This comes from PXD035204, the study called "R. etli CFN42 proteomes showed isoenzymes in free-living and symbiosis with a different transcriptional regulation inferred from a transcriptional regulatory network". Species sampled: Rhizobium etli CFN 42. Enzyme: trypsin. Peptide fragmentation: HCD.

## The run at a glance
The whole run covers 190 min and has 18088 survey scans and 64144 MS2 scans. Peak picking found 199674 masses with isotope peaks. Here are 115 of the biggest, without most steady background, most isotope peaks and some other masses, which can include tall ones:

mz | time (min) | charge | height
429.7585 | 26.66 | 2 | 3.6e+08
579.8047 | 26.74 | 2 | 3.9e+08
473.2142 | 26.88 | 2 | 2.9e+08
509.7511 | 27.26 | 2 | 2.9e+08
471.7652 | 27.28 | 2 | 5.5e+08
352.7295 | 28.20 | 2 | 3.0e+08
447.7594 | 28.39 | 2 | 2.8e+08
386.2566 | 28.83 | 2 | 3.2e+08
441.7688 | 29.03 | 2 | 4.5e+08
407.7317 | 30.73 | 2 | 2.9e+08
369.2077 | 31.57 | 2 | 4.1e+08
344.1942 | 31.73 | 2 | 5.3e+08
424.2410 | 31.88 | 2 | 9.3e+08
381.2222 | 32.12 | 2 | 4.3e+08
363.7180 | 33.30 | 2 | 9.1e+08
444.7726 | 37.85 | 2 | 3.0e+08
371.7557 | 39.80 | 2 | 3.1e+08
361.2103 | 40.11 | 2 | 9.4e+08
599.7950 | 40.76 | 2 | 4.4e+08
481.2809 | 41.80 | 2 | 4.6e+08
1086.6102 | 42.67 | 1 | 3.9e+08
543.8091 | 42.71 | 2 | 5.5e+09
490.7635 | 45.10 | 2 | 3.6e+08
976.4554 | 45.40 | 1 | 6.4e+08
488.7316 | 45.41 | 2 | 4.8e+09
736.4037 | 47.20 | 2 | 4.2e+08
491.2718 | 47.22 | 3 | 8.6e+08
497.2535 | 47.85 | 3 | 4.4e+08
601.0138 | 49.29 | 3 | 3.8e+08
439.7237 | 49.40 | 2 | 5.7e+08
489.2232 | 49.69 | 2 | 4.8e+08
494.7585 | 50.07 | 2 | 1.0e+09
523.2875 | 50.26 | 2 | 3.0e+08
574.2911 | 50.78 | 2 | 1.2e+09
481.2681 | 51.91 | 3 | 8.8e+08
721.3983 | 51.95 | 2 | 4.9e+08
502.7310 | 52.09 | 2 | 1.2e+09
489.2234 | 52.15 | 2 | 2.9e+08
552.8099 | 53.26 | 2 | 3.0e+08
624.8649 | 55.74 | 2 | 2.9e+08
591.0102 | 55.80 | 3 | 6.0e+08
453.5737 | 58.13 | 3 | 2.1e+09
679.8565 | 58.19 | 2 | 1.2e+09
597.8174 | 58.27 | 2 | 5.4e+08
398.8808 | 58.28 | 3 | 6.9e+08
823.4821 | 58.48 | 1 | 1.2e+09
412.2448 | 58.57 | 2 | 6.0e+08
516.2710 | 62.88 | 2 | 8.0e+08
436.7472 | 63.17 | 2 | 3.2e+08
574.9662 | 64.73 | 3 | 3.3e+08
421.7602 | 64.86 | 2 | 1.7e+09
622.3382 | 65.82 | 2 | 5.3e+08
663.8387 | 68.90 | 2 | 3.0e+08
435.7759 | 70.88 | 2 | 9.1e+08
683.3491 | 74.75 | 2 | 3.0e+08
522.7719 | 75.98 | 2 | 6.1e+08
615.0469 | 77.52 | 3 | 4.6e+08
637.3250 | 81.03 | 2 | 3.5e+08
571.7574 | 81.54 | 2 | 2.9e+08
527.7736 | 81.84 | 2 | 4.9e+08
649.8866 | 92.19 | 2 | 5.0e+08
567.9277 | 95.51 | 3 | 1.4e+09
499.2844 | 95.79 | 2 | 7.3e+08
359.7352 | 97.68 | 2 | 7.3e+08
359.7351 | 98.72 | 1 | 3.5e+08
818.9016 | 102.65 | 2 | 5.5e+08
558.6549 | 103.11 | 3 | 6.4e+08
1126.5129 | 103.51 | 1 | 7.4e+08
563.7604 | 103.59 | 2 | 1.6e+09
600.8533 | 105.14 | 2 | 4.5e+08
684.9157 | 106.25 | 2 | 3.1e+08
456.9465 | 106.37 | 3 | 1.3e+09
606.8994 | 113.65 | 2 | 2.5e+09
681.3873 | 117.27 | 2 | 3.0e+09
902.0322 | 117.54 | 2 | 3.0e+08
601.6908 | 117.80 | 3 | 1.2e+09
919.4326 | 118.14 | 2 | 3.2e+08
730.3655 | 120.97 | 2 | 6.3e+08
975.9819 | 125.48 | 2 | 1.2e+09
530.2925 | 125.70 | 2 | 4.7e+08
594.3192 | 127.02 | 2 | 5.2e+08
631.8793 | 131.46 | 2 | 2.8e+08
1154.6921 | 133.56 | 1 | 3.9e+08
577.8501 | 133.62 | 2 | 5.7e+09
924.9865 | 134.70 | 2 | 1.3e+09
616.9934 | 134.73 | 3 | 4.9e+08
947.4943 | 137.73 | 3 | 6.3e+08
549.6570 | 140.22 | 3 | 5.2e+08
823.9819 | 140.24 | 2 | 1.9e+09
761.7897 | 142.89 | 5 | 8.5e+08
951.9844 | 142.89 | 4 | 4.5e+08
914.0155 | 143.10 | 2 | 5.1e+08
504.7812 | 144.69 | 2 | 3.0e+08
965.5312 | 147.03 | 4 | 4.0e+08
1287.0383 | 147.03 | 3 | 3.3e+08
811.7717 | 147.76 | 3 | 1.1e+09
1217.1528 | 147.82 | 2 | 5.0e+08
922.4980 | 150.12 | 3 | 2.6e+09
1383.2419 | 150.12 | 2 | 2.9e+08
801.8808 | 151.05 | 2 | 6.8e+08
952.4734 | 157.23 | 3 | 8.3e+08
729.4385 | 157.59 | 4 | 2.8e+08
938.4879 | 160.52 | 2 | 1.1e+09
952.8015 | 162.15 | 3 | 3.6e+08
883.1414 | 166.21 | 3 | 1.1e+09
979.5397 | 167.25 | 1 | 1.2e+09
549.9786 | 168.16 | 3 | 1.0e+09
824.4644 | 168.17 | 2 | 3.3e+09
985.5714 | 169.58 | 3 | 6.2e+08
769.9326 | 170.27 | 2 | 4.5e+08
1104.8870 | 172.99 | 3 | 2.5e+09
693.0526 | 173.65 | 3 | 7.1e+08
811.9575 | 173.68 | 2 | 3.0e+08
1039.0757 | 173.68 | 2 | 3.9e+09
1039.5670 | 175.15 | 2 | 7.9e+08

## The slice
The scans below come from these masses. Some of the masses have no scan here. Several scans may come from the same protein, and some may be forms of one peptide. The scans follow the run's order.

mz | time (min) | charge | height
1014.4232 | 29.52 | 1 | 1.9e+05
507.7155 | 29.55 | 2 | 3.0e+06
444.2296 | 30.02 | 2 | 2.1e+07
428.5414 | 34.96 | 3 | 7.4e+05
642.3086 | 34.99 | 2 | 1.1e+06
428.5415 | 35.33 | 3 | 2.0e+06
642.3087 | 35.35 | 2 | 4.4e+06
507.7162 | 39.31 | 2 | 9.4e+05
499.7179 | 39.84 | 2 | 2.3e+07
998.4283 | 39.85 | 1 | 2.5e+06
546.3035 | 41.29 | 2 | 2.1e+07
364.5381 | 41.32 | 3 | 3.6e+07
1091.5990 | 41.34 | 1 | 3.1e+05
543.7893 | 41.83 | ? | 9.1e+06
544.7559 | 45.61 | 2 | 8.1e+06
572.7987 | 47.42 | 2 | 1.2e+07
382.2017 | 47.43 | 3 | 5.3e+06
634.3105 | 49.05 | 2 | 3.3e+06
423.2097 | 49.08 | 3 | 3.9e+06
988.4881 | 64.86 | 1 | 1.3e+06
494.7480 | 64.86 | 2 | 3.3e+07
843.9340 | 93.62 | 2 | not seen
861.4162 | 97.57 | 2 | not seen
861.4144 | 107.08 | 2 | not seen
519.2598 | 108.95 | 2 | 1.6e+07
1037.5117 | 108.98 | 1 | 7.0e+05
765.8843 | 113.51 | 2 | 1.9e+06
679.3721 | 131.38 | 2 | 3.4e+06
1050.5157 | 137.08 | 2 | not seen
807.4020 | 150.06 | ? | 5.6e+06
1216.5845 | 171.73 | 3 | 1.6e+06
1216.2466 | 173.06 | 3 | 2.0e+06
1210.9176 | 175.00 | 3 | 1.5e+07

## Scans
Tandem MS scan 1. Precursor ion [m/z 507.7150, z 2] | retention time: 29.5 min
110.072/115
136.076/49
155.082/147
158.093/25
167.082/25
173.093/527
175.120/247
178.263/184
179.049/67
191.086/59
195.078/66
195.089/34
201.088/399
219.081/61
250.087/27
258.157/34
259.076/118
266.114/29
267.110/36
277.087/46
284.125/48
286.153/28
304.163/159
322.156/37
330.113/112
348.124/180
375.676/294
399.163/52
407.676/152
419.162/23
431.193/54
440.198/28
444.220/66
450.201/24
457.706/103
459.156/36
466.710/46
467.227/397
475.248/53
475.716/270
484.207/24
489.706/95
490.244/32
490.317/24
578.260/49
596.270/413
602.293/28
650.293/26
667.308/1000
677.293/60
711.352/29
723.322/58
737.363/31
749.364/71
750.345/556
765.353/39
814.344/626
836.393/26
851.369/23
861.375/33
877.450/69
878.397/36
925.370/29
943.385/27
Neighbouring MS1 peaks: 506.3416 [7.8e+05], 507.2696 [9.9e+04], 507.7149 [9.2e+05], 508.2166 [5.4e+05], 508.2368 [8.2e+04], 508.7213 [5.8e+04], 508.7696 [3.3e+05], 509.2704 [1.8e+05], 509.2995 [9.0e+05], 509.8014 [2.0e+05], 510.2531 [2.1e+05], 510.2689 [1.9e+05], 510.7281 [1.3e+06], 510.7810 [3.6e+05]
Rank 1: AEM(+15.99)AEYER
Estimated probability: 99%
Peak labels:
136.076  immonium Y
158.093  y1-NH3+
173.093  a2+
175.120  y1+
191.086  internal M(+15.99)A-CO
201.088  b2+
219.081  internal M(+15.99)A
259.076  internal EM(+15.99)-H2O
277.087  internal EM(+15.99)
284.125  b3-CH4SO+
286.153  y2-H2O+
304.163  y2+
330.113  b3-H2O+
348.124  b3+
375.676  y6-CH4SO++
399.163  y6-NH3++
407.676  y6++
419.162  b4+
450.201  y3-NH3+
467.227  y3+
475.716  prec-CH4SO++
484.207  b5-CH4SO+
578.260  y4-H2O+
596.270  y4+
667.308  y5+
750.345  y6-CH4SO+
814.344  y6+
925.370  y7-H2O+
943.385  y7+

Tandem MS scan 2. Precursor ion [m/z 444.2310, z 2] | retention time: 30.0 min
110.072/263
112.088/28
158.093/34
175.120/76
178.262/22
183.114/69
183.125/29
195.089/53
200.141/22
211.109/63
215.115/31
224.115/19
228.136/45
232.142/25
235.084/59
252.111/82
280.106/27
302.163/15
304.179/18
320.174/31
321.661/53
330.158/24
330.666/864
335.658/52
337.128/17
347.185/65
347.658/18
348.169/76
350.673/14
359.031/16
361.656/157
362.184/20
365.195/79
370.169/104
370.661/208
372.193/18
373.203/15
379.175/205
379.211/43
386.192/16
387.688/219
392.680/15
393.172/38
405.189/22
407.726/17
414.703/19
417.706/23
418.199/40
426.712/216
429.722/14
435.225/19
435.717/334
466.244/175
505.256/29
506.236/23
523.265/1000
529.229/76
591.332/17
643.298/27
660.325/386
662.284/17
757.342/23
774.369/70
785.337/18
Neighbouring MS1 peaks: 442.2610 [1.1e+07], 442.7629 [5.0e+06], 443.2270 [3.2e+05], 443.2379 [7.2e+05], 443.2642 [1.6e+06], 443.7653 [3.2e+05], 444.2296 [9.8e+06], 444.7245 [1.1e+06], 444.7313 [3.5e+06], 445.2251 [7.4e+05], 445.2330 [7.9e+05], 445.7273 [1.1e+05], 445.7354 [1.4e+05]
Rank 1: LNHGSFGR
Estimated probability: 99%
Peak labels:
110.072  immonium H
112.088  immonium R-NH3
158.093  y1-NH3+
175.120  y1+
195.089  internal HG
200.141  a2+
211.109  b2-NH3+
215.115  y2-NH3+
224.115  internal NH-CO
228.136  b2+
232.142  y2+
252.111  internal NH
321.661  y6-H2O++
330.666  y6++
347.185  b3-H2O+
348.169  b3-NH3+
362.184  y3-NH3+
365.195  b3+
379.175  y7-NH3++
379.211  y3+
387.688  y7++
405.189  b4-NH3+
435.225  prec-H2O++
435.717  prec-NH3++
466.244  y4+
505.256  y5-H2O+
506.236  y5-NH3+
523.265  y5+
643.298  y6-NH3+
660.325  y6+
757.342  y7-NH3+
774.369  y7+

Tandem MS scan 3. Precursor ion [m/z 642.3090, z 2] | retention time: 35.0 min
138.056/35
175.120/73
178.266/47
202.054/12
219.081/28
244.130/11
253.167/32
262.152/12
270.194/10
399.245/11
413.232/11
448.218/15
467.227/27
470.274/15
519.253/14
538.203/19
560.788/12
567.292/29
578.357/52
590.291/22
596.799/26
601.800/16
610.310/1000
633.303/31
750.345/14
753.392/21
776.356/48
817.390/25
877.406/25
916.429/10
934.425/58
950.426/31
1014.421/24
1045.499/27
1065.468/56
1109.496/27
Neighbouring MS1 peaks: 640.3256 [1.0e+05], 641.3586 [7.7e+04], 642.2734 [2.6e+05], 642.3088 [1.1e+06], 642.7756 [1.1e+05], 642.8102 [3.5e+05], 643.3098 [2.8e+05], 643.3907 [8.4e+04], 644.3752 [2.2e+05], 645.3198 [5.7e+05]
Relative to scan 1, this peptide measures about 269.19 Da heavier. Shared peaks include scan 1's y1+ and y3+. Moved by the same mass: scan 1's b2+ to 470.274 (b4+ here).
Rank 1: LRAEM(+15.99)AEYER
Estimated probability: 90%
Peak labels:
175.120  y1+
253.167  b2-NH3+
270.194  b2+
467.227  y3+
470.274  b4+
610.310  prec-CH4SO++
633.303  prec-H2O++
750.345  y6-CH4SO+
753.392  b7-CH4SO+
817.390  b7+
950.426  y8-CH4SO+
1014.421  y8+
1045.499  b9-CH4SO+
1109.496  b9+

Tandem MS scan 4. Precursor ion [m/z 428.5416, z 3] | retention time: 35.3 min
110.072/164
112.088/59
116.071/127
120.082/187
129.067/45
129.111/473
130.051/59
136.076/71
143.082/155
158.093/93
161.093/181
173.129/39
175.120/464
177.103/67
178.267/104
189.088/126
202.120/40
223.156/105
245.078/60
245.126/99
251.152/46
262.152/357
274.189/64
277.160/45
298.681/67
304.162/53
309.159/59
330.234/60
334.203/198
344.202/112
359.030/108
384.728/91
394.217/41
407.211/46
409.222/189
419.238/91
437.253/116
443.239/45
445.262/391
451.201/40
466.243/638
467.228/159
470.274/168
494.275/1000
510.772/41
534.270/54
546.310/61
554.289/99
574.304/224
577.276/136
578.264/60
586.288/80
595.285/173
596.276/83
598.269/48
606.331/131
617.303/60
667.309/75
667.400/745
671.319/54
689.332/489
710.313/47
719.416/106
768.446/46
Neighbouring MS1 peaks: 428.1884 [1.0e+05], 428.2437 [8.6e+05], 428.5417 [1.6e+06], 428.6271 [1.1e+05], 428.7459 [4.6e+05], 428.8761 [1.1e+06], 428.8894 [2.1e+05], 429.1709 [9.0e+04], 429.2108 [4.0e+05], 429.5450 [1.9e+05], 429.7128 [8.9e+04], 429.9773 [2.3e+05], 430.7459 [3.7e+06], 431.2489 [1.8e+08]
The same neutral mass as scan 3, at another charge and at about the same time. The peaks in common include that scan's b4+, y1+ and y3+.
Rank 1: LRAEM(+15.99)AEYER
Estimated probability: 90%
Peak labels:
112.088  immonium R-NH3
136.076  immonium Y
158.093  y1-NH3+
175.120  y1+
304.162  y2+
309.159  b5++
407.211  prec-CH4SO+++
467.228  y3+
470.274  b4+
578.264  y4-H2O+
596.276  y4+
667.309  y5+
671.319  b6-NH3+

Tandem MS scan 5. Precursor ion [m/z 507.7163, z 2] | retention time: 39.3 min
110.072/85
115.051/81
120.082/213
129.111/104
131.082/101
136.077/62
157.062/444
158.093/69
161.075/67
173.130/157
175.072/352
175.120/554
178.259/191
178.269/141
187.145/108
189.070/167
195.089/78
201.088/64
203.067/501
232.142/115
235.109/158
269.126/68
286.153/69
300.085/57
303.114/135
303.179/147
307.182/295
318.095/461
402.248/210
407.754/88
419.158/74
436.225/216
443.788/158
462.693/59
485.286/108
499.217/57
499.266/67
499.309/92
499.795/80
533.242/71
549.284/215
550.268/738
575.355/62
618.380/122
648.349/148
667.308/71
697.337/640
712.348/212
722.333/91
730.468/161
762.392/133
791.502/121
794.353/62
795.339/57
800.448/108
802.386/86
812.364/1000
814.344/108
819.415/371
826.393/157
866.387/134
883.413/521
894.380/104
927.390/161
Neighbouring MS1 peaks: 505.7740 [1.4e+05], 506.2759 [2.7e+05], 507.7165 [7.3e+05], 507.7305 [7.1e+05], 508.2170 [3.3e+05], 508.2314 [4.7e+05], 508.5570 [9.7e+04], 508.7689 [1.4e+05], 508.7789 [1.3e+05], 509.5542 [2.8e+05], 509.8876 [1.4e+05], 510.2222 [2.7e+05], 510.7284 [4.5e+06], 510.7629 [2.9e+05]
The same precursor as scan 1, but 10 min later. The peaks in common include that scan's b2+, b4+, y1+, y5+ and y6+.
Rank 1: AEM(+15.99)AEYER
Estimated probability: 90%
Peak labels:
136.077  immonium Y
158.093  y1-NH3+
175.120  y1+
201.088  b2+
286.153  y2-H2O+
419.158  b4+
667.308  y5+
814.344  y6+
Probably mixed in: MGNYM(+15.99)VQR, 2+, precursor 507.73. Ions: b2+ 189.070, b3+ 303.114, y2+ 303.179, y3+ 402.248, y4+ 549.284, y5+ 712.348, y6+ 826.393, y7+ 883.413

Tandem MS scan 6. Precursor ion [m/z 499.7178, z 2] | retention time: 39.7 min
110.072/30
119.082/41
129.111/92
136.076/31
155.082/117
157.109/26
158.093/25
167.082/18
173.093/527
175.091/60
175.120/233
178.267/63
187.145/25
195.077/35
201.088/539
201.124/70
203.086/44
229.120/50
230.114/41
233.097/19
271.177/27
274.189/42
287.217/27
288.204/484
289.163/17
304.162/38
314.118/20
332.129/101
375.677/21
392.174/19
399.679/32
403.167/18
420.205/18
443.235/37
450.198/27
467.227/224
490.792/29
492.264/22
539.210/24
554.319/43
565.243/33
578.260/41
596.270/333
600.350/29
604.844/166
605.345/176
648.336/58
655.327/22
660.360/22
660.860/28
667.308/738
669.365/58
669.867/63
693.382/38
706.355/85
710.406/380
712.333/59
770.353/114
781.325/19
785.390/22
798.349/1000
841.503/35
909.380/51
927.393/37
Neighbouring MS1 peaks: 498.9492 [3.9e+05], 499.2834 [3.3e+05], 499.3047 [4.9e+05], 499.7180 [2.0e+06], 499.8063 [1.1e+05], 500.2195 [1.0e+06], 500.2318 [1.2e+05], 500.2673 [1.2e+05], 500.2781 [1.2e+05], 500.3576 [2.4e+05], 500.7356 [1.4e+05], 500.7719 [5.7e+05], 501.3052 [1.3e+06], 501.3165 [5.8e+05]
Relative to scan 1, the neutral mass is about 15.99 Da lighter. The peaks in common include that scan's b2+, y1+, y2+, y3+, y4+ and y5+. Shifted by that mass, divided by the ion's charge: scan 1's b3+ to 332.129, b4+ to 403.167, y6+ to 798.349, y6++ to 399.679, y7+ to 927.393.
Rank 1: AEMAEYER
Estimated probability: 99%
Peak labels:
136.076  immonium Y
157.109  y1-H2O+
158.093  y1-NH3+
173.093  a2+
175.091  internal MA-CO
175.120  y1+
201.088  b2+
203.086  internal MA
304.162  y2+
314.118  b3-H2O+
332.129  b3+
399.679  y6++
403.167  b4+
450.198  y3-NH3+
467.227  y3+
578.260  y4-H2O+
596.270  y4+
667.308  y5+
781.325  y6-NH3+
798.349  y6+
909.380  y7-H2O+
927.393  y7+

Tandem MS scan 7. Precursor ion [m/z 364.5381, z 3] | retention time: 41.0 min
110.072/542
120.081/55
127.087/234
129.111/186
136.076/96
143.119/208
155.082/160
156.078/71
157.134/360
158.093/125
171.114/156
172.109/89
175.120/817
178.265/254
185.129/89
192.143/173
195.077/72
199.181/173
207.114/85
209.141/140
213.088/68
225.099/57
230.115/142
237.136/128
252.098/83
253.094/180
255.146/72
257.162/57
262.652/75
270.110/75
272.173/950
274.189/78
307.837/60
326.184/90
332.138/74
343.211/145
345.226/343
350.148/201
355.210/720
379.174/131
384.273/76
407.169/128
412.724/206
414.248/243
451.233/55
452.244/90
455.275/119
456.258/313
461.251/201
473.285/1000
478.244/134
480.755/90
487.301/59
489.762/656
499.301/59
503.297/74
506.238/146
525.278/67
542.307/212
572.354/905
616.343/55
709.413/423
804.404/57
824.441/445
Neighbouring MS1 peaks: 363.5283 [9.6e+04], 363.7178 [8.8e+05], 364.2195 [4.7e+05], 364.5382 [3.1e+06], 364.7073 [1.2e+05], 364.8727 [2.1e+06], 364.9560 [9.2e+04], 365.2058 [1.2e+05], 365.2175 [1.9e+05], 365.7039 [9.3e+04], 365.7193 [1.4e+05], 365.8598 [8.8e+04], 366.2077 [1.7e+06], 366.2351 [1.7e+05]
Rank 1: LGPDHVQAVR
Estimated probability: 99%
Peak labels:
110.072  immonium H
127.087  internal GP-CO
143.119  a2+
155.082  internal GP
158.093  y1-NH3+
171.114  b2+
175.120  y1+
209.141  internal HV-CO
213.088  internal PD
225.099  internal DH-CO
237.136  internal HV
253.094  internal DH
257.162  y2-NH3+
270.110  internal GPD
274.189  y2+
307.837  y8+++
345.226  y3+
350.148  internal PDH
355.210  y6++
407.169  internal GPDH
412.724  y7++
452.244  y8-H2O++
455.275  y4-H2O+
456.258  y4-NH3+
461.251  y8++
473.285  y4+
480.755  y9-H2O++
489.762  y9++
572.354  y5+
709.413  y6+
824.441  y7+

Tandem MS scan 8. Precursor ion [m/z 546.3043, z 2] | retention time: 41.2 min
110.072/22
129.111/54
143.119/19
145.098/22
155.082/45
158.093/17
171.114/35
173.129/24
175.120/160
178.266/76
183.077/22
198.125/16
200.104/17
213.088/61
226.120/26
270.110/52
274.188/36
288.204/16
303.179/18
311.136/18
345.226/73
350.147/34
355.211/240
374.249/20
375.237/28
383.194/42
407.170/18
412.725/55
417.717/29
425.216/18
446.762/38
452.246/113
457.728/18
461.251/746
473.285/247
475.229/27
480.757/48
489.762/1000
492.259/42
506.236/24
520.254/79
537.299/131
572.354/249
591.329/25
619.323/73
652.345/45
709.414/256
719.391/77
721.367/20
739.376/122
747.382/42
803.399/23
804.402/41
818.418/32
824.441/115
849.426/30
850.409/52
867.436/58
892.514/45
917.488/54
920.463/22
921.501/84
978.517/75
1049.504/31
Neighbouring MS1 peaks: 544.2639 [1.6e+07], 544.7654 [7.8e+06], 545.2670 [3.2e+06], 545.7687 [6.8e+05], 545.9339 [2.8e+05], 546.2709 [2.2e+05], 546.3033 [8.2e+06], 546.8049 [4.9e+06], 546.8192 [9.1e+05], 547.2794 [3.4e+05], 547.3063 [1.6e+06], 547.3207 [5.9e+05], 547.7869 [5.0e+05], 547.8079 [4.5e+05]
Same neutral mass as scan 7, at another charge and at about the same time. Shared peaks include scan 7's y4+, y5+, y6+, y6++, y7+, y7++, y8++ and y9++.
Rank 1: LGPDHVQAVR
Estimated probability: 99%
Peak labels:
110.072  immonium H
143.119  a2+
155.082  internal GP
158.093  y1-NH3+
171.114  b2+
175.120  y1+
200.104  internal QA
213.088  internal PD
270.110  internal GPD
274.188  y2+
345.226  y3+
350.147  internal PDH
355.211  y6++
383.194  b4+
407.170  internal GPDH
412.725  y7++
452.246  y8-H2O++
461.251  y8++
473.285  y4+
480.757  y9-H2O++
489.762  y9++
492.259  a5+
520.254  b5+
537.299  prec-H2O++
572.354  y5+
591.329  a6+
619.323  b6+
709.414  y6+
719.391  a7+
747.382  b7+
818.418  b8+
824.441  y7+
917.488  b9+
921.501  y8+
978.517  y9+

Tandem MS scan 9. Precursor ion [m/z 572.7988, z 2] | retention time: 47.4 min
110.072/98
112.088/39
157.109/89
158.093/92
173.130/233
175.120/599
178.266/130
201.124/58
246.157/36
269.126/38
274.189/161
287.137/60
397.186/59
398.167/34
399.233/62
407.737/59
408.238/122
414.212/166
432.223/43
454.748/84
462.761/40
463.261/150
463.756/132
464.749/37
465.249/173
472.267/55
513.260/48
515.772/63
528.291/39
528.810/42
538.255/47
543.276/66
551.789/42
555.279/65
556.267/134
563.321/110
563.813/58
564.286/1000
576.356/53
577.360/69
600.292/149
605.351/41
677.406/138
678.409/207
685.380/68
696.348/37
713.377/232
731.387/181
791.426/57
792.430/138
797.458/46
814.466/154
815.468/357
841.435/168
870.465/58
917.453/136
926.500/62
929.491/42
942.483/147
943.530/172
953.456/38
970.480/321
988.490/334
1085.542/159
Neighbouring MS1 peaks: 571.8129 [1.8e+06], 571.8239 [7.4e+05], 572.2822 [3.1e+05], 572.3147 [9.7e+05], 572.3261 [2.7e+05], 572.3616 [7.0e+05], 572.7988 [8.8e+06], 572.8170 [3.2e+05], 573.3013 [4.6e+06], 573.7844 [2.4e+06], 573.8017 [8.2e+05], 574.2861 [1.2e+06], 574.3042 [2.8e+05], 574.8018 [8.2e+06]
Rank 1: RAGEWLQER
Estimated probability: 99%
Peak labels:
112.088  immonium R-NH3
157.109  y1-H2O+
158.093  y1-NH3+
175.120  y1+
287.137  y2-NH3+
397.186  b4-NH3+
414.212  b4+
432.223  y3+
564.286  prec-NH3++
600.292  b5+
685.380  a6+
696.348  b6-NH3+
713.377  b6+
731.387  y5+
841.435  b7+
917.453  y7+
942.483  a8+
953.456  b8-NH3+
970.480  b8+
988.490  y8+

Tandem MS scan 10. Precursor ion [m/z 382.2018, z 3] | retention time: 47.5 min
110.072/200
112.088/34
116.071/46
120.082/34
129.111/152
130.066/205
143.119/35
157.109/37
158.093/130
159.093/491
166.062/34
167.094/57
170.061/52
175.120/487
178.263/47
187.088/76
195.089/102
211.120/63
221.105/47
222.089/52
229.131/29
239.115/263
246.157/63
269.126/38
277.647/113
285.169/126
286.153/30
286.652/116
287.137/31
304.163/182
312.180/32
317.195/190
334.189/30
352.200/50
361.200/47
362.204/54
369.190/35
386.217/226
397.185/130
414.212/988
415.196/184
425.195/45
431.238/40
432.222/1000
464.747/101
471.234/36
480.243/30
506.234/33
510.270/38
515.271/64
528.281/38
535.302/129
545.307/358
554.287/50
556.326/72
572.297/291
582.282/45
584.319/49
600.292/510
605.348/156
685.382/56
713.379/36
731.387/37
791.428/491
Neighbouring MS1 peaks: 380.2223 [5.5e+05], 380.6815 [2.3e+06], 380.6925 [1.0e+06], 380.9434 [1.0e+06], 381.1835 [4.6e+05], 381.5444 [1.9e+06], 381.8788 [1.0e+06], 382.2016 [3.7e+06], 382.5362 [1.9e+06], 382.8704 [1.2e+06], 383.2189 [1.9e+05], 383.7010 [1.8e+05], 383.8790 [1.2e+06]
The same neutral mass as scan 9, at another charge and at about the same time. Recurring here: that scan's b4+, b5+, b6+, y1+, y3+ and y5+.
Rank 1: RAGEWLQER
Estimated probability: 99%
Peak labels:
112.088  immonium R-NH3
157.109  y1-H2O+
158.093  y1-NH3+
159.093  immonium W
175.120  y1+
211.120  b2-NH3+
285.169  b3+
286.153  y2-H2O+
287.137  y2-NH3+
304.163  y2+
386.217  a4+
397.185  b4-NH3+
414.212  b4+
415.196  y3-NH3+
432.222  y3+
528.281  y4-NH3+
545.307  y4+
572.297  a5+
582.282  b5-H2O+
600.292  b5+
685.382  a6+
713.379  b6+
731.387  y5+

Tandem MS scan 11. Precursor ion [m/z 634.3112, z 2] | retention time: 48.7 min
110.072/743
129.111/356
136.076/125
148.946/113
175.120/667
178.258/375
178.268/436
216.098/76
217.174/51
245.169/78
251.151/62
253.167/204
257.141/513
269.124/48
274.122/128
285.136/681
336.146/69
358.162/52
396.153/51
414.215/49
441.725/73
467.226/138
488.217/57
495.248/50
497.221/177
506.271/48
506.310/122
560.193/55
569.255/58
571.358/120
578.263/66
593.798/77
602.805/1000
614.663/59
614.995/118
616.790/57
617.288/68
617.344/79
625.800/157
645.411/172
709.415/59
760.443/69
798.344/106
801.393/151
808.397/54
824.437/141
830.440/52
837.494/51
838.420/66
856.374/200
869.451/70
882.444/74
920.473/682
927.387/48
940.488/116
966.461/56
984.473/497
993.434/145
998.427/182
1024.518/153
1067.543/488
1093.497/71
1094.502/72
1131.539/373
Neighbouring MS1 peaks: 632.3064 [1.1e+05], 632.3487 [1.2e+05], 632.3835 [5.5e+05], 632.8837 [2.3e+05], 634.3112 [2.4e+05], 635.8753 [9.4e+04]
Compared with scan 3, the neutral mass is about 16.00 Da lighter. Shared peaks include scan 3's y1+ and y3+. Shifted by that mass: that scan's b7+ to 801.393, b9+ to 1093.497, y8+ to 998.427.
Rank 1: LRAEMAEYER
Estimated probability: 99%
Peak labels:
136.076  immonium Y
175.120  y1+
253.167  b2-NH3+
467.226  y3+
569.255  y9-NH3++
578.263  y4-H2O+
625.800  prec-NH3++
798.344  y6+
801.393  b7+
927.387  y7+
998.427  y8+
1093.497  b9+
1094.502  b9+ isotope

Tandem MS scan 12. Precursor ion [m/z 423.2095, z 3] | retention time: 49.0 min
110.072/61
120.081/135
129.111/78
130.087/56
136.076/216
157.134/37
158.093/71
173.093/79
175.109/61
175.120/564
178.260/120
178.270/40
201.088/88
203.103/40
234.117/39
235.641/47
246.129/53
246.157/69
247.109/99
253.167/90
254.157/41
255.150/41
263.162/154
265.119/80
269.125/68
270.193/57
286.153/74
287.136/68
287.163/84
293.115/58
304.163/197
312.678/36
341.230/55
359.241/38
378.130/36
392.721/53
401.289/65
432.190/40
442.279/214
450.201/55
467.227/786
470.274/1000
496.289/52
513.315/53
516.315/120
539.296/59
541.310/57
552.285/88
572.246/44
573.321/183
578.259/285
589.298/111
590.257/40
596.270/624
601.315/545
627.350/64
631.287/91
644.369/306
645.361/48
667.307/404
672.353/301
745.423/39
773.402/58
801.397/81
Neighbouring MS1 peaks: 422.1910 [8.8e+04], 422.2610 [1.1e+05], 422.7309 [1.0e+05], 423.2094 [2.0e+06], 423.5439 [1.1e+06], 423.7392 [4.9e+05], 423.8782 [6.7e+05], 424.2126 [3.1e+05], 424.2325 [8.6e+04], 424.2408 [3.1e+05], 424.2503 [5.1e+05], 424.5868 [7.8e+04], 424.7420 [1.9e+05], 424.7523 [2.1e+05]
Same neutral mass as scan 11, at another charge and at about the same time. Recurring here: that scan's b7+, y1+ and y3+.
Rank 1: LRAEMAEYER
Estimated probability: 99%
Peak labels:
136.076  immonium Y
158.093  y1-NH3+
173.093  internal AE-CO
175.120  y1+
201.088  internal AE
234.117  y3++
235.641  b4++
253.167  b2-NH3+
265.119  internal EY-CO
270.193  b2+
286.153  y2-H2O+
287.136  y2-NH3+
293.115  internal EY
304.163  y2+
341.230  b3+
442.279  a4+
450.201  y3-NH3+
467.227  y3+
470.274  b4+
573.321  a5+
578.259  y4-H2O+
596.270  y4+
601.315  b5+
667.307  y5+
672.353  b6+
773.402  a7+
801.397  b7+

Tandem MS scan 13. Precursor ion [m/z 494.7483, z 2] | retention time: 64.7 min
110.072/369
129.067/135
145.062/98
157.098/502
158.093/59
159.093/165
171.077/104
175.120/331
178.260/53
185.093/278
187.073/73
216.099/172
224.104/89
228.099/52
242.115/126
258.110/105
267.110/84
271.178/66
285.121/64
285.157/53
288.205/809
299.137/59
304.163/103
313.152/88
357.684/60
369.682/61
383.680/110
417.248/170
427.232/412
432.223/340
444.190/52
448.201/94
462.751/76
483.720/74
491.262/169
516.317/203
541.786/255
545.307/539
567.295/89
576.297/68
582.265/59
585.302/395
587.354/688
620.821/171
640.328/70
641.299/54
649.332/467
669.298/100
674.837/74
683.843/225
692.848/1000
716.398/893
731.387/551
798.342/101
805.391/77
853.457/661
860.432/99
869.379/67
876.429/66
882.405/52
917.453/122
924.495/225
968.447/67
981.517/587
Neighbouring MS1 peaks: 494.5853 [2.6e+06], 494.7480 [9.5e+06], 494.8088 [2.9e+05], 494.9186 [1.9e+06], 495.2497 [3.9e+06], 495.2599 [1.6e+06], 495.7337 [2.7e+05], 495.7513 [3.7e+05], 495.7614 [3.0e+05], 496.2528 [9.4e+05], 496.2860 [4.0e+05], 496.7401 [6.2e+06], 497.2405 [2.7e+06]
Compared with scan 9, the neutral mass is about 156.10 Da lighter. The peaks in common include that scan's y1+, y3+, y5+ and y7+. Shifted by that mass: scan 9's b4+ to 258.110 (b3+ here), b5+ to 444.190 (b4+ here).
Rank 1: AGEWLQER
Estimated probability: 99%
Peak labels:
129.067  b2+
158.093  y1-NH3+
159.093  immonium W
175.120  y1+
258.110  b3+
304.163  y2+
357.684  y5-NH3++
432.223  y3+
444.190  b4+
545.307  y4+
731.387  y5+
860.432  y6+
917.453  y7+

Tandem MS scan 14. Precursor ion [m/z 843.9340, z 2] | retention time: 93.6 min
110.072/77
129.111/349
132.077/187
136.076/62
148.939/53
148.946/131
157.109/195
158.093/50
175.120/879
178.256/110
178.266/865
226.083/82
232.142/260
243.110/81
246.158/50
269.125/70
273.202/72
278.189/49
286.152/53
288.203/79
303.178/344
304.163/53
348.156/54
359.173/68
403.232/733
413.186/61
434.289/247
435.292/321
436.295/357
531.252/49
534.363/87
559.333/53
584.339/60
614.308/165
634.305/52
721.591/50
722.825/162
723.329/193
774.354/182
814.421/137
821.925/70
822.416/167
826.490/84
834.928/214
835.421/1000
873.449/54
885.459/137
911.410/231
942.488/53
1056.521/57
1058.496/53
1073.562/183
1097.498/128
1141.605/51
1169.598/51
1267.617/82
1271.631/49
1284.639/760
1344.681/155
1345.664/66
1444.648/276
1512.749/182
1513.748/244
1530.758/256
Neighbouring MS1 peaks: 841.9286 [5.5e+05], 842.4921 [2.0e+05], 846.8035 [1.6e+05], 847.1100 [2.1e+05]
Rank 1: RWAAETVAGNIDVER
Estimated probability: 99%
Peak labels:
157.109  y1-H2O+
158.093  y1-NH3+
175.120  y1+
243.110  internal AGN
286.152  y2-H2O+
304.163  y2+
403.232  y3+
614.308  b5+
634.305  b12-NH3++
814.421  b7+
834.928  prec-H2O++
835.421  prec-NH3++
873.449  y8+
885.459  b8+
942.488  b9+
1056.521  b10+
1073.562  y10+
1169.598  b11+
1267.617  b12-NH3+
1284.639  b12+
1344.681  y13+
1512.749  b14+
1513.748  y14-NH3+
1530.758  y14+

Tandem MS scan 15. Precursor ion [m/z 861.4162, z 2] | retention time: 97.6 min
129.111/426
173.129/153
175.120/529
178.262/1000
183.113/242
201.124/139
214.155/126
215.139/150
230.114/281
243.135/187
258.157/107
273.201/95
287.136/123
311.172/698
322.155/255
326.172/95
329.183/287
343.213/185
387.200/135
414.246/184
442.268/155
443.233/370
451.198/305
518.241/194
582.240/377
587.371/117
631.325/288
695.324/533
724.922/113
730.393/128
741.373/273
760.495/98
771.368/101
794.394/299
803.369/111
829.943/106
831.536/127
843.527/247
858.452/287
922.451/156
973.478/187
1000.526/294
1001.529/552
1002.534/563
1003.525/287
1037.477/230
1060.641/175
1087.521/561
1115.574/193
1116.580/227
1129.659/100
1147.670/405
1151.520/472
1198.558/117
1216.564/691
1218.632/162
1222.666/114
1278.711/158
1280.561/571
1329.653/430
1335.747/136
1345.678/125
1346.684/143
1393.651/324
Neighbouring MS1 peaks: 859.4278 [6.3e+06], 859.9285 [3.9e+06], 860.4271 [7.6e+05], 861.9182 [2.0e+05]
Rank 1: VTQLENDQVLMEM(+15.99)R
Estimated probability: 99%
Peak labels:
173.129  a2+
175.120  y1+
183.113  b2-H2O+
201.124  b2+
258.157  y2-CH4SO+
311.172  b3-H2O+
322.155  y2+
329.183  b3+
387.200  y3-CH4SO+
442.268  b4+
451.198  y3+
518.241  y4-CH4SO+
582.240  y4+
631.325  y5-CH4SO+
695.324  y5+
730.393  y6-CH4SO+
794.394  y6+
803.369  y13-NH3++
858.452  y7-CH4SO+
922.451  y7+
973.478  y8-CH4SO+
1037.477  y8+
1087.521  y9-CH4SO+
1151.520  y9+
1216.564  y10-CH4SO+
1280.561  y10+
1329.653  y11-CH4SO+
1393.651  y11+

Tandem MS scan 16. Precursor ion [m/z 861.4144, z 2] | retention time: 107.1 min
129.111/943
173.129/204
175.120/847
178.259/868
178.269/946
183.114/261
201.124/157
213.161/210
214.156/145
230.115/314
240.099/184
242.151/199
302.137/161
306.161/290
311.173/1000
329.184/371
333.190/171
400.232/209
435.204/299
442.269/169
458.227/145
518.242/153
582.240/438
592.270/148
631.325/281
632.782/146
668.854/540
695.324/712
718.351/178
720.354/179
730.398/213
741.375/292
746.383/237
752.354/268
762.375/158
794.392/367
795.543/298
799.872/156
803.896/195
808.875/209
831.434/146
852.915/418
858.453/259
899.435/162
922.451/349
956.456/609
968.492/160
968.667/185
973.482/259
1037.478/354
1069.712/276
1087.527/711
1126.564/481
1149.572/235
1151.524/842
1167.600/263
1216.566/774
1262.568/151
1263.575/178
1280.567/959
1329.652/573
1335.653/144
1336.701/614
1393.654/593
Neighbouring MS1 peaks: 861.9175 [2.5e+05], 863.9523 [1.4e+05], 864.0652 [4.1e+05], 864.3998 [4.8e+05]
Same precursor as scan 15, but 10 min later. A modification may sit on another residue here, which would move the fragments between the two sites. The peaks in common include scan 15's y4+, y5+, y6+, y7+, y8+, y9+, y10+ and y11+.
Rank 1: VTQLENDQVLM(+15.99)EMR
Estimated probability: 98%
Peak labels:
173.129  a2+
175.120  y1+
183.114  b2-H2O+
201.124  b2+
306.161  y2+
311.173  b3-H2O+
329.184  b3+
435.204  y3+
442.269  b4+
518.242  y4-CH4SO+
582.240  y4+
631.325  y5-CH4SO+
695.324  y5+
730.398  y6-CH4SO+
752.354  y12-H2O++
794.392  y6+
858.453  y7-CH4SO+
922.451  y7+
973.482  y8-CH4SO+
1037.478  y8+
1087.527  y9-CH4SO+
1151.524  y9+
1216.566  y10-CH4SO+
1262.568  y10-H2O+
1263.575  y10-H2O+ isotope
1280.567  y10+
1329.652  y11-CH4SO+
1393.654  y11+

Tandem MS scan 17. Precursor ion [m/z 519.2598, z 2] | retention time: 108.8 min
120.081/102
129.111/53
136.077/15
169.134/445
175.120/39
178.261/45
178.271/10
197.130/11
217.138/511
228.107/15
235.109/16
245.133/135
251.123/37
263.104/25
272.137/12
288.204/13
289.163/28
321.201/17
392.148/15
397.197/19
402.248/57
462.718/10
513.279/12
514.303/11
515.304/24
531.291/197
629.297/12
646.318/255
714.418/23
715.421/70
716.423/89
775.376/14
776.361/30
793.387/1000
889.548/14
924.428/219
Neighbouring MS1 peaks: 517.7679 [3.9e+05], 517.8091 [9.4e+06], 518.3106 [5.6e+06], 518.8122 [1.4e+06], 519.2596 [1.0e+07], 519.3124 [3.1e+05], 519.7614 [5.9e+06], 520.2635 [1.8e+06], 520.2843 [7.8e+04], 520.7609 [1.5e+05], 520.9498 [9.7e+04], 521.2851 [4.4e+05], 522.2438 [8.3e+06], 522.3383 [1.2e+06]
Rank 1: LMFDELNR
Estimated probability: 99%
Peak labels:
120.081  immonium F
175.120  y1+
217.138  a2+
235.109  internal FD-CO
245.133  b2+
263.104  internal FD
272.137  y2-NH3+
289.163  y2+
392.148  internal FDE
397.197  y6++
402.248  y3+
462.718  y7++
513.279  y4-H2O+
531.291  y4+
629.297  y5-NH3+
646.318  y5+
775.376  y6-H2O+
776.361  y6-NH3+
793.387  y6+
924.428  y7+

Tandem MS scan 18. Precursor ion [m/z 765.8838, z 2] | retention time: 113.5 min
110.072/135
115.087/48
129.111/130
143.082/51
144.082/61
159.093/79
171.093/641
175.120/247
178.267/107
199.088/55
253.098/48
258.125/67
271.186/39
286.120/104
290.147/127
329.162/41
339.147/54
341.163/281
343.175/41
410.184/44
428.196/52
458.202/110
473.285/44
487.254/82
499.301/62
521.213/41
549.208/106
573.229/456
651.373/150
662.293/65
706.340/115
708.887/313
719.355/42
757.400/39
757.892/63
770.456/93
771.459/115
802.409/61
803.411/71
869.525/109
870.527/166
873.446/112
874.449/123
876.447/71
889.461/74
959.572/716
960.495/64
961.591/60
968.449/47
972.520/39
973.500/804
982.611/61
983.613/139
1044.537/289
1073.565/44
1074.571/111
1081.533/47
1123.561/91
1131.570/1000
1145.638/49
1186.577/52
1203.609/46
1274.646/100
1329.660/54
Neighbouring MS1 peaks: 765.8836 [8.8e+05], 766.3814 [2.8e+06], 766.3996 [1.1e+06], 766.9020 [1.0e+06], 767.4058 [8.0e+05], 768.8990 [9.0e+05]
Compared with scan 14, this peptide measures about 156.10 Da lighter. Recurring here: that scan's y1+, y8+ and y10+. Moved by the same mass: scan 14's b5+ to 458.202 (b4+ here).
Rank 1: WAAETVAGNIDVER
Estimated probability: 90%
Peak labels:
159.093  immonium W
175.120  y1+
258.125  b2+
329.162  b3+
458.202  b4+
802.409  y7+
873.446  y8+
874.449  y8+ isotope
972.520  y9+
1073.565  y10+

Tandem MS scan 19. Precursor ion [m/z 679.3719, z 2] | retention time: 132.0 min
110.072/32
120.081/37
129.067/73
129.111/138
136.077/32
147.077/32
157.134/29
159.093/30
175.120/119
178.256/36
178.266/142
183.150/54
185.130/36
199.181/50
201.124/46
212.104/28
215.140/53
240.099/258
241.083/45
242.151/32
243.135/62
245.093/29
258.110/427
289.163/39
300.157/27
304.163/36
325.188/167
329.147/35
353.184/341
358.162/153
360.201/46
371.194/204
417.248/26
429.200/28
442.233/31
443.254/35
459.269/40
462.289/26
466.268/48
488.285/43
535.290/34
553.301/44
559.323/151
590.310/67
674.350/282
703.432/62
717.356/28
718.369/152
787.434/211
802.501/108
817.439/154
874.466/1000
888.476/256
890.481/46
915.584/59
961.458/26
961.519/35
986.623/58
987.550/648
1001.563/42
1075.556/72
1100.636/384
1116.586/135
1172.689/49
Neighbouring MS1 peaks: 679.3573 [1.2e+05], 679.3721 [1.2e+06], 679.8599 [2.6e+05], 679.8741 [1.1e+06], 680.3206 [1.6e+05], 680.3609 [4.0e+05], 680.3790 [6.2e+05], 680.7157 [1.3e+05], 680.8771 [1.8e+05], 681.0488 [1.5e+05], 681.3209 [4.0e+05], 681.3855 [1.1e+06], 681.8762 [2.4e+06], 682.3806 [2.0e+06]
Rank 1: EQIISIDAALER
Estimated probability: 99%
Peak labels:
157.134  internal AL-CO
175.120  y1+
185.130  internal AL
201.124  internal IS
215.140  internal LE-CO
240.099  b2-H2O+
241.083  b2-NH3+
242.151  internal QI
243.135  internal LE
258.110  b2+
300.157  internal IDA
304.163  y2+
353.184  b3-H2O+
371.194  b3+
417.248  y3+
466.268  b4-H2O+
488.285  y4+
553.301  b5-H2O+
559.323  y5+
674.350  y6+
787.434  y7+
874.466  y8+
987.550  y9+
1100.636  y10+

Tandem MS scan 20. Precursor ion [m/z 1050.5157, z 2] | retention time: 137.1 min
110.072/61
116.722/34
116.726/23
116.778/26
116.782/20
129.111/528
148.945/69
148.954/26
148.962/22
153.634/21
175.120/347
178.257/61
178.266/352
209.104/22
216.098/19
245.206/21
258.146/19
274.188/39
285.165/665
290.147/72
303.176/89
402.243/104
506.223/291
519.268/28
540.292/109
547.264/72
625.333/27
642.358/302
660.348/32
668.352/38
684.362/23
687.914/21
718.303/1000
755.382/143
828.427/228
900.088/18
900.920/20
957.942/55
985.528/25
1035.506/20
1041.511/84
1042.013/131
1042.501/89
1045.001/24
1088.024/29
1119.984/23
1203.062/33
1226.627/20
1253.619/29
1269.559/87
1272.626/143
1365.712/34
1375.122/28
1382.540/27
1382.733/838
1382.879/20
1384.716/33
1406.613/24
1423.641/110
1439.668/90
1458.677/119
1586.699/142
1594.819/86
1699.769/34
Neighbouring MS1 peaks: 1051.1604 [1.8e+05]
Rank 1: RVSAIDADLAAALDPDSEDR
Estimated probability: 90%
Peak labels:
175.120  y1+
258.146  internal VSA
290.147  y2+
506.223  y4+
625.333  b6-NH3+
642.358  b6+
718.303  y6+
828.427  b8+
1041.511  prec-H2O++
1042.013  prec-NH3++
1365.712  b14-NH3+
1382.733  b14+
1458.677  y14+
1594.819  b16+

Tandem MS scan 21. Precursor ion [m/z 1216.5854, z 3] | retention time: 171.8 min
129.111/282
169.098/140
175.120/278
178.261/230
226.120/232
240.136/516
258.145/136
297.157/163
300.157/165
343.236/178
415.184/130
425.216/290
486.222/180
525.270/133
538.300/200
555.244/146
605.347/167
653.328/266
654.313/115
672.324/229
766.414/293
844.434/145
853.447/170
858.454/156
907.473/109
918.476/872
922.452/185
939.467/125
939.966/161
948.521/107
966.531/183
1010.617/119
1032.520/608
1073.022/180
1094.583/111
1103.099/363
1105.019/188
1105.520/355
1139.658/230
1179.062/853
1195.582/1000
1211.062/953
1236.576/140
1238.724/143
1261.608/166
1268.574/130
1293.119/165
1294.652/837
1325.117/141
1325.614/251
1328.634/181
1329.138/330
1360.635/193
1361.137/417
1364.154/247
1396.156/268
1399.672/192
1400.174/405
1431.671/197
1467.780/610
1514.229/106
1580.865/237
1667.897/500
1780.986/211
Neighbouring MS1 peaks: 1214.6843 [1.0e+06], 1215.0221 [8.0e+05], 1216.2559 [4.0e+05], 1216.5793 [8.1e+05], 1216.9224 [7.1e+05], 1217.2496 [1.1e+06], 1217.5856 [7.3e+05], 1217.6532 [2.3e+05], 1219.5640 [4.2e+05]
Rank 1: VSAIDADLAAALDPDSEDRVTQLENDQVLM(+15.99)EMR as its M+1 isotope
Estimated probability: 60%
Alternatives: VSAIDADLAAALDPDSEDRVTQLENDQVLMEM(+15.99)R as its M+1 isotope - 30%
Peak labels (first sequence):
169.098  b2-H2O+
175.120  y1+
240.136  b3-H2O+
258.145  b3+
300.157  internal AID
415.184  internal IDAD
654.313  b7-H2O+
672.324  b7+
858.454  y7-CH4SO+
907.473  y15-CH4SO++
922.452  y7+
939.467  y15++
939.966  y15++ isotope
1073.022  y18-CH4SO++
1105.019  y18++
1105.520  y18++ isotope
1179.062  y20-CH4SO++
1211.062  y20++
1236.576  y21-CH4SO++
1268.574  y21++
1293.119  y22-CH4SO++
1325.117  y22++
1325.614  y22++ isotope
1328.634  y23-CH4SO++
1329.138  y23-CH4SO++ isotope
1360.635  y23++
1361.137  y23++ isotope
1364.154  y24-CH4SO++
1396.156  y24++
1399.672  y25-CH4SO++
1400.174  y25-CH4SO++ isotope
1431.671  y25++

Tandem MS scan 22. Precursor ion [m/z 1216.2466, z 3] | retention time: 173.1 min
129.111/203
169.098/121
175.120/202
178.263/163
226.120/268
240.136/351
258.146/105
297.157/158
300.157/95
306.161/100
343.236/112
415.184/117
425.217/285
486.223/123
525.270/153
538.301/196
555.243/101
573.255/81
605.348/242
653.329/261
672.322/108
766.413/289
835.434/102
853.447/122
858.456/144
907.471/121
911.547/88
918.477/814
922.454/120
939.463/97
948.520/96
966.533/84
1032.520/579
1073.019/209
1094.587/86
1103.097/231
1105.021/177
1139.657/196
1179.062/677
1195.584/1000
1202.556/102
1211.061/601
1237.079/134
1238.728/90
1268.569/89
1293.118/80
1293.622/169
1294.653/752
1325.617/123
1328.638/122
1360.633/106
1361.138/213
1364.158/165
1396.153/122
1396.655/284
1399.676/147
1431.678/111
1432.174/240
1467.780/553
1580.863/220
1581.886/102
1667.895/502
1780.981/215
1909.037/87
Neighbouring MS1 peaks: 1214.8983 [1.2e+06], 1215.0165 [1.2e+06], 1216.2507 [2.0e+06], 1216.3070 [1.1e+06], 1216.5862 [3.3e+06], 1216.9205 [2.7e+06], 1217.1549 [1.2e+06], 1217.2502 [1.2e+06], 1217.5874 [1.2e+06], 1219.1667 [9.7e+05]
Against scan 16, the neutral mass is about 1924.90 Da heavier. Shared peaks include that scan's y1+, y2+ and y7+.
Rank 1: VSAIDADLAAALDPDSEDRVTQLENDQVLM(+15.99)EMR
Estimated probability: 85%
Alternatives: anything else - 15%
Peak labels:
169.098  b2-H2O+
175.120  y1+
240.136  b3-H2O+
258.146  b3+
306.161  y2+
672.322  b7+
858.456  y7-CH4SO+
907.471  y15-CH4SO++
922.454  y7+
939.463  y15++
1073.019  y18-CH4SO++
1105.021  y18++
1179.062  y20-CH4SO++
1202.556  y20-NH3++
1211.061  y20++
1268.569  y21++
1328.638  y23-CH4SO++
1360.633  y23++
1361.138  y23++ isotope
1364.158  y24-CH4SO++
1396.153  y24++
1396.655  y24++ isotope
1399.676  y25-CH4SO++
1431.678  y25++
1432.174  y25++ isotope

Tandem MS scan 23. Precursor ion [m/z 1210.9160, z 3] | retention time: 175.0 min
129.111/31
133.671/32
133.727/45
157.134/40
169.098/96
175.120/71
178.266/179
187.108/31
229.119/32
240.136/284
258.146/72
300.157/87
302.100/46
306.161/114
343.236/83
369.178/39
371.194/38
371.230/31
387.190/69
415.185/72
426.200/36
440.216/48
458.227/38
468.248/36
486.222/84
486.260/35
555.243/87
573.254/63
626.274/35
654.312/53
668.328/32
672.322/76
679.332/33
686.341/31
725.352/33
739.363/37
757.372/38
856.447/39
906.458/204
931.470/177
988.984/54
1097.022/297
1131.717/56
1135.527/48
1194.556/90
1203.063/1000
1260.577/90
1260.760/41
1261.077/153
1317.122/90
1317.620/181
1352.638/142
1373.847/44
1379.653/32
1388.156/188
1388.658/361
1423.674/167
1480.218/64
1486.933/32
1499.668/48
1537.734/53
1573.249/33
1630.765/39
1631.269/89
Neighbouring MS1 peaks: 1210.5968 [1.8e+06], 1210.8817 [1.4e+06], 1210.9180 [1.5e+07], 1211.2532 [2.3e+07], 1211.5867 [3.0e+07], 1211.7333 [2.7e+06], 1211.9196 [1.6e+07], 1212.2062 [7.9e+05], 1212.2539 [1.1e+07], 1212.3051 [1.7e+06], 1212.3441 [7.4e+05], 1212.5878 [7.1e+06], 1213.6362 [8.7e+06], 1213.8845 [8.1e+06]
Against scan 22, the neutral mass is about 15.99 Da lighter. The peaks in common include that scan's b3+, b7+, y1+ and y2+. Moved by the same mass, divided by the ion's charge: that scan's y7+ to 906.458, y15++ to 931.470, y18++ to 1097.022, y20++ to 1203.063, y21++ to 1260.577.
Rank 1: VSAIDADLAAALDPDSEDRVTQLENDQVLMEMR
Estimated probability: 99%
Peak labels:
169.098  b2-H2O+
175.120  y1+
187.108  b2+
229.119  internal ID
240.136  b3-H2O+
258.146  b3+
300.157  internal AID
302.100  internal DAD
306.161  y2+
343.236  a4+
371.194  internal QLE
371.230  b4+
387.190  internal SAID
415.185  internal IDAD
468.248  b5-H2O+
486.260  b5+
654.312  b7-H2O+
672.322  b7+
679.332  y5+
856.447  b9+
906.458  y7+
931.470  y15++
988.984  y16++
1097.022  y18++
1135.527  y9+
1194.556  y20-NH3++
1203.063  y20++
1260.577  y21++
1261.077  y21++ isotope
1317.122  y22++
1317.620  y22++ isotope
1352.638  y23++
1379.653  y24-NH3++
1388.156  y24++
1388.658  y24++ isotope
1423.674  y25++
1480.218  y26++
1537.734  y27++
1573.249  y28++
1630.765  y29++
1631.269  y29++ isotope

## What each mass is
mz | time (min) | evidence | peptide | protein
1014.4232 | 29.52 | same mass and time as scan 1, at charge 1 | AEM(+15.99)AEYER | pssP
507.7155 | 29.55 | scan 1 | AEM(+15.99)AEYER | pssP
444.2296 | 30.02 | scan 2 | LNHGSFGR | DnaK suppressor protein (Q2K1F6)
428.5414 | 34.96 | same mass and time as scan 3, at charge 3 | LRAEM(+15.99)AEYER | pssP
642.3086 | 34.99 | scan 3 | LRAEM(+15.99)AEYER | pssP
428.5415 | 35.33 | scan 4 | LRAEM(+15.99)AEYER | pssP
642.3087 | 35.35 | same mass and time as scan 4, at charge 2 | LRAEM(+15.99)AEYER | pssP
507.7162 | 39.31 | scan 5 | AEM(+15.99)AEYER | pssP
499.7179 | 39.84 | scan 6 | AEMAEYER | pssP
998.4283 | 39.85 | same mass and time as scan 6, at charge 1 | AEMAEYER | pssP
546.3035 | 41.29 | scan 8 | LGPDHVQAVR | pssP
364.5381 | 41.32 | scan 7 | LGPDHVQAVR | pssP
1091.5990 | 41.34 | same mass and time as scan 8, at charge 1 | LGPDHVQAVR | pssP
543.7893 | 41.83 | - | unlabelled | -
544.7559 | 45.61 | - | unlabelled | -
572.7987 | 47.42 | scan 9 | RAGEWLQER | pssP
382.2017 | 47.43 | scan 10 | RAGEWLQER | pssP
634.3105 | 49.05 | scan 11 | LRAEMAEYER | pssP
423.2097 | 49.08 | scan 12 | LRAEMAEYER | pssP
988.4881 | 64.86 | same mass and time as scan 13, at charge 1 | AGEWLQER | pssP
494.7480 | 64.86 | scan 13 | AGEWLQER | pssP
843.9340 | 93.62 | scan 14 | RWAAETVAGNIDVER | pssP
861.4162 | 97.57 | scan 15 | VTQLENDQVLMEM(+15.99)R | DnaK suppressor protein (Q2K1F6)
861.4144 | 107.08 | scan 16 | VTQLENDQVLM(+15.99)EMR | DnaK suppressor protein (Q2K1F6)
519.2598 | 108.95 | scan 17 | LMFDELNR | pssP
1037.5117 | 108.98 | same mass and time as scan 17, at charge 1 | LMFDELNR | pssP
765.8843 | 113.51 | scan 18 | WAAETVAGNIDVER | pssP
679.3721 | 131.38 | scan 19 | EQIISIDAALER | DnaK suppressor protein (Q2K1F6)
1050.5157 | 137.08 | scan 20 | RVSAIDADLAAALDPDSEDR | DnaK suppressor protein (Q2K1F6)
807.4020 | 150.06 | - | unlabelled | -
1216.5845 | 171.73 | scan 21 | VSAIDADLAAALDPDSEDRVTQLENDQVLM(+15.99)EMR as its M+1 isotope (site uncertain) | DnaK suppressor protein (Q2K1F6)
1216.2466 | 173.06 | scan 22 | VSAIDADLAAALDPDSEDRVTQLENDQVLM(+15.99)EMR | DnaK suppressor protein (Q2K1F6)
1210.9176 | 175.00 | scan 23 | VSAIDADLAAALDPDSEDRVTQLENDQVLMEMR | DnaK suppressor protein (Q2K1F6)

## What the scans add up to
- Scans 1, 3, 4, 5, 6, 7, 8, 9, 10, 11, 12, 13, 14, 17 and 18: 8 peptides of non-specific protein-tyrosine kinase (pssP, Q2K589). These scans cover residues 160-174, 218-226 and 331-358 of its 758 residues.
- Scans 2, 15, 16, 19, 20, 21, 22 and 23: 5 peptides of DnaK suppressor protein (RHE_PC00110, Q2K1F6). These scans cover residues 19-52 and 57-76 of its 106 residues.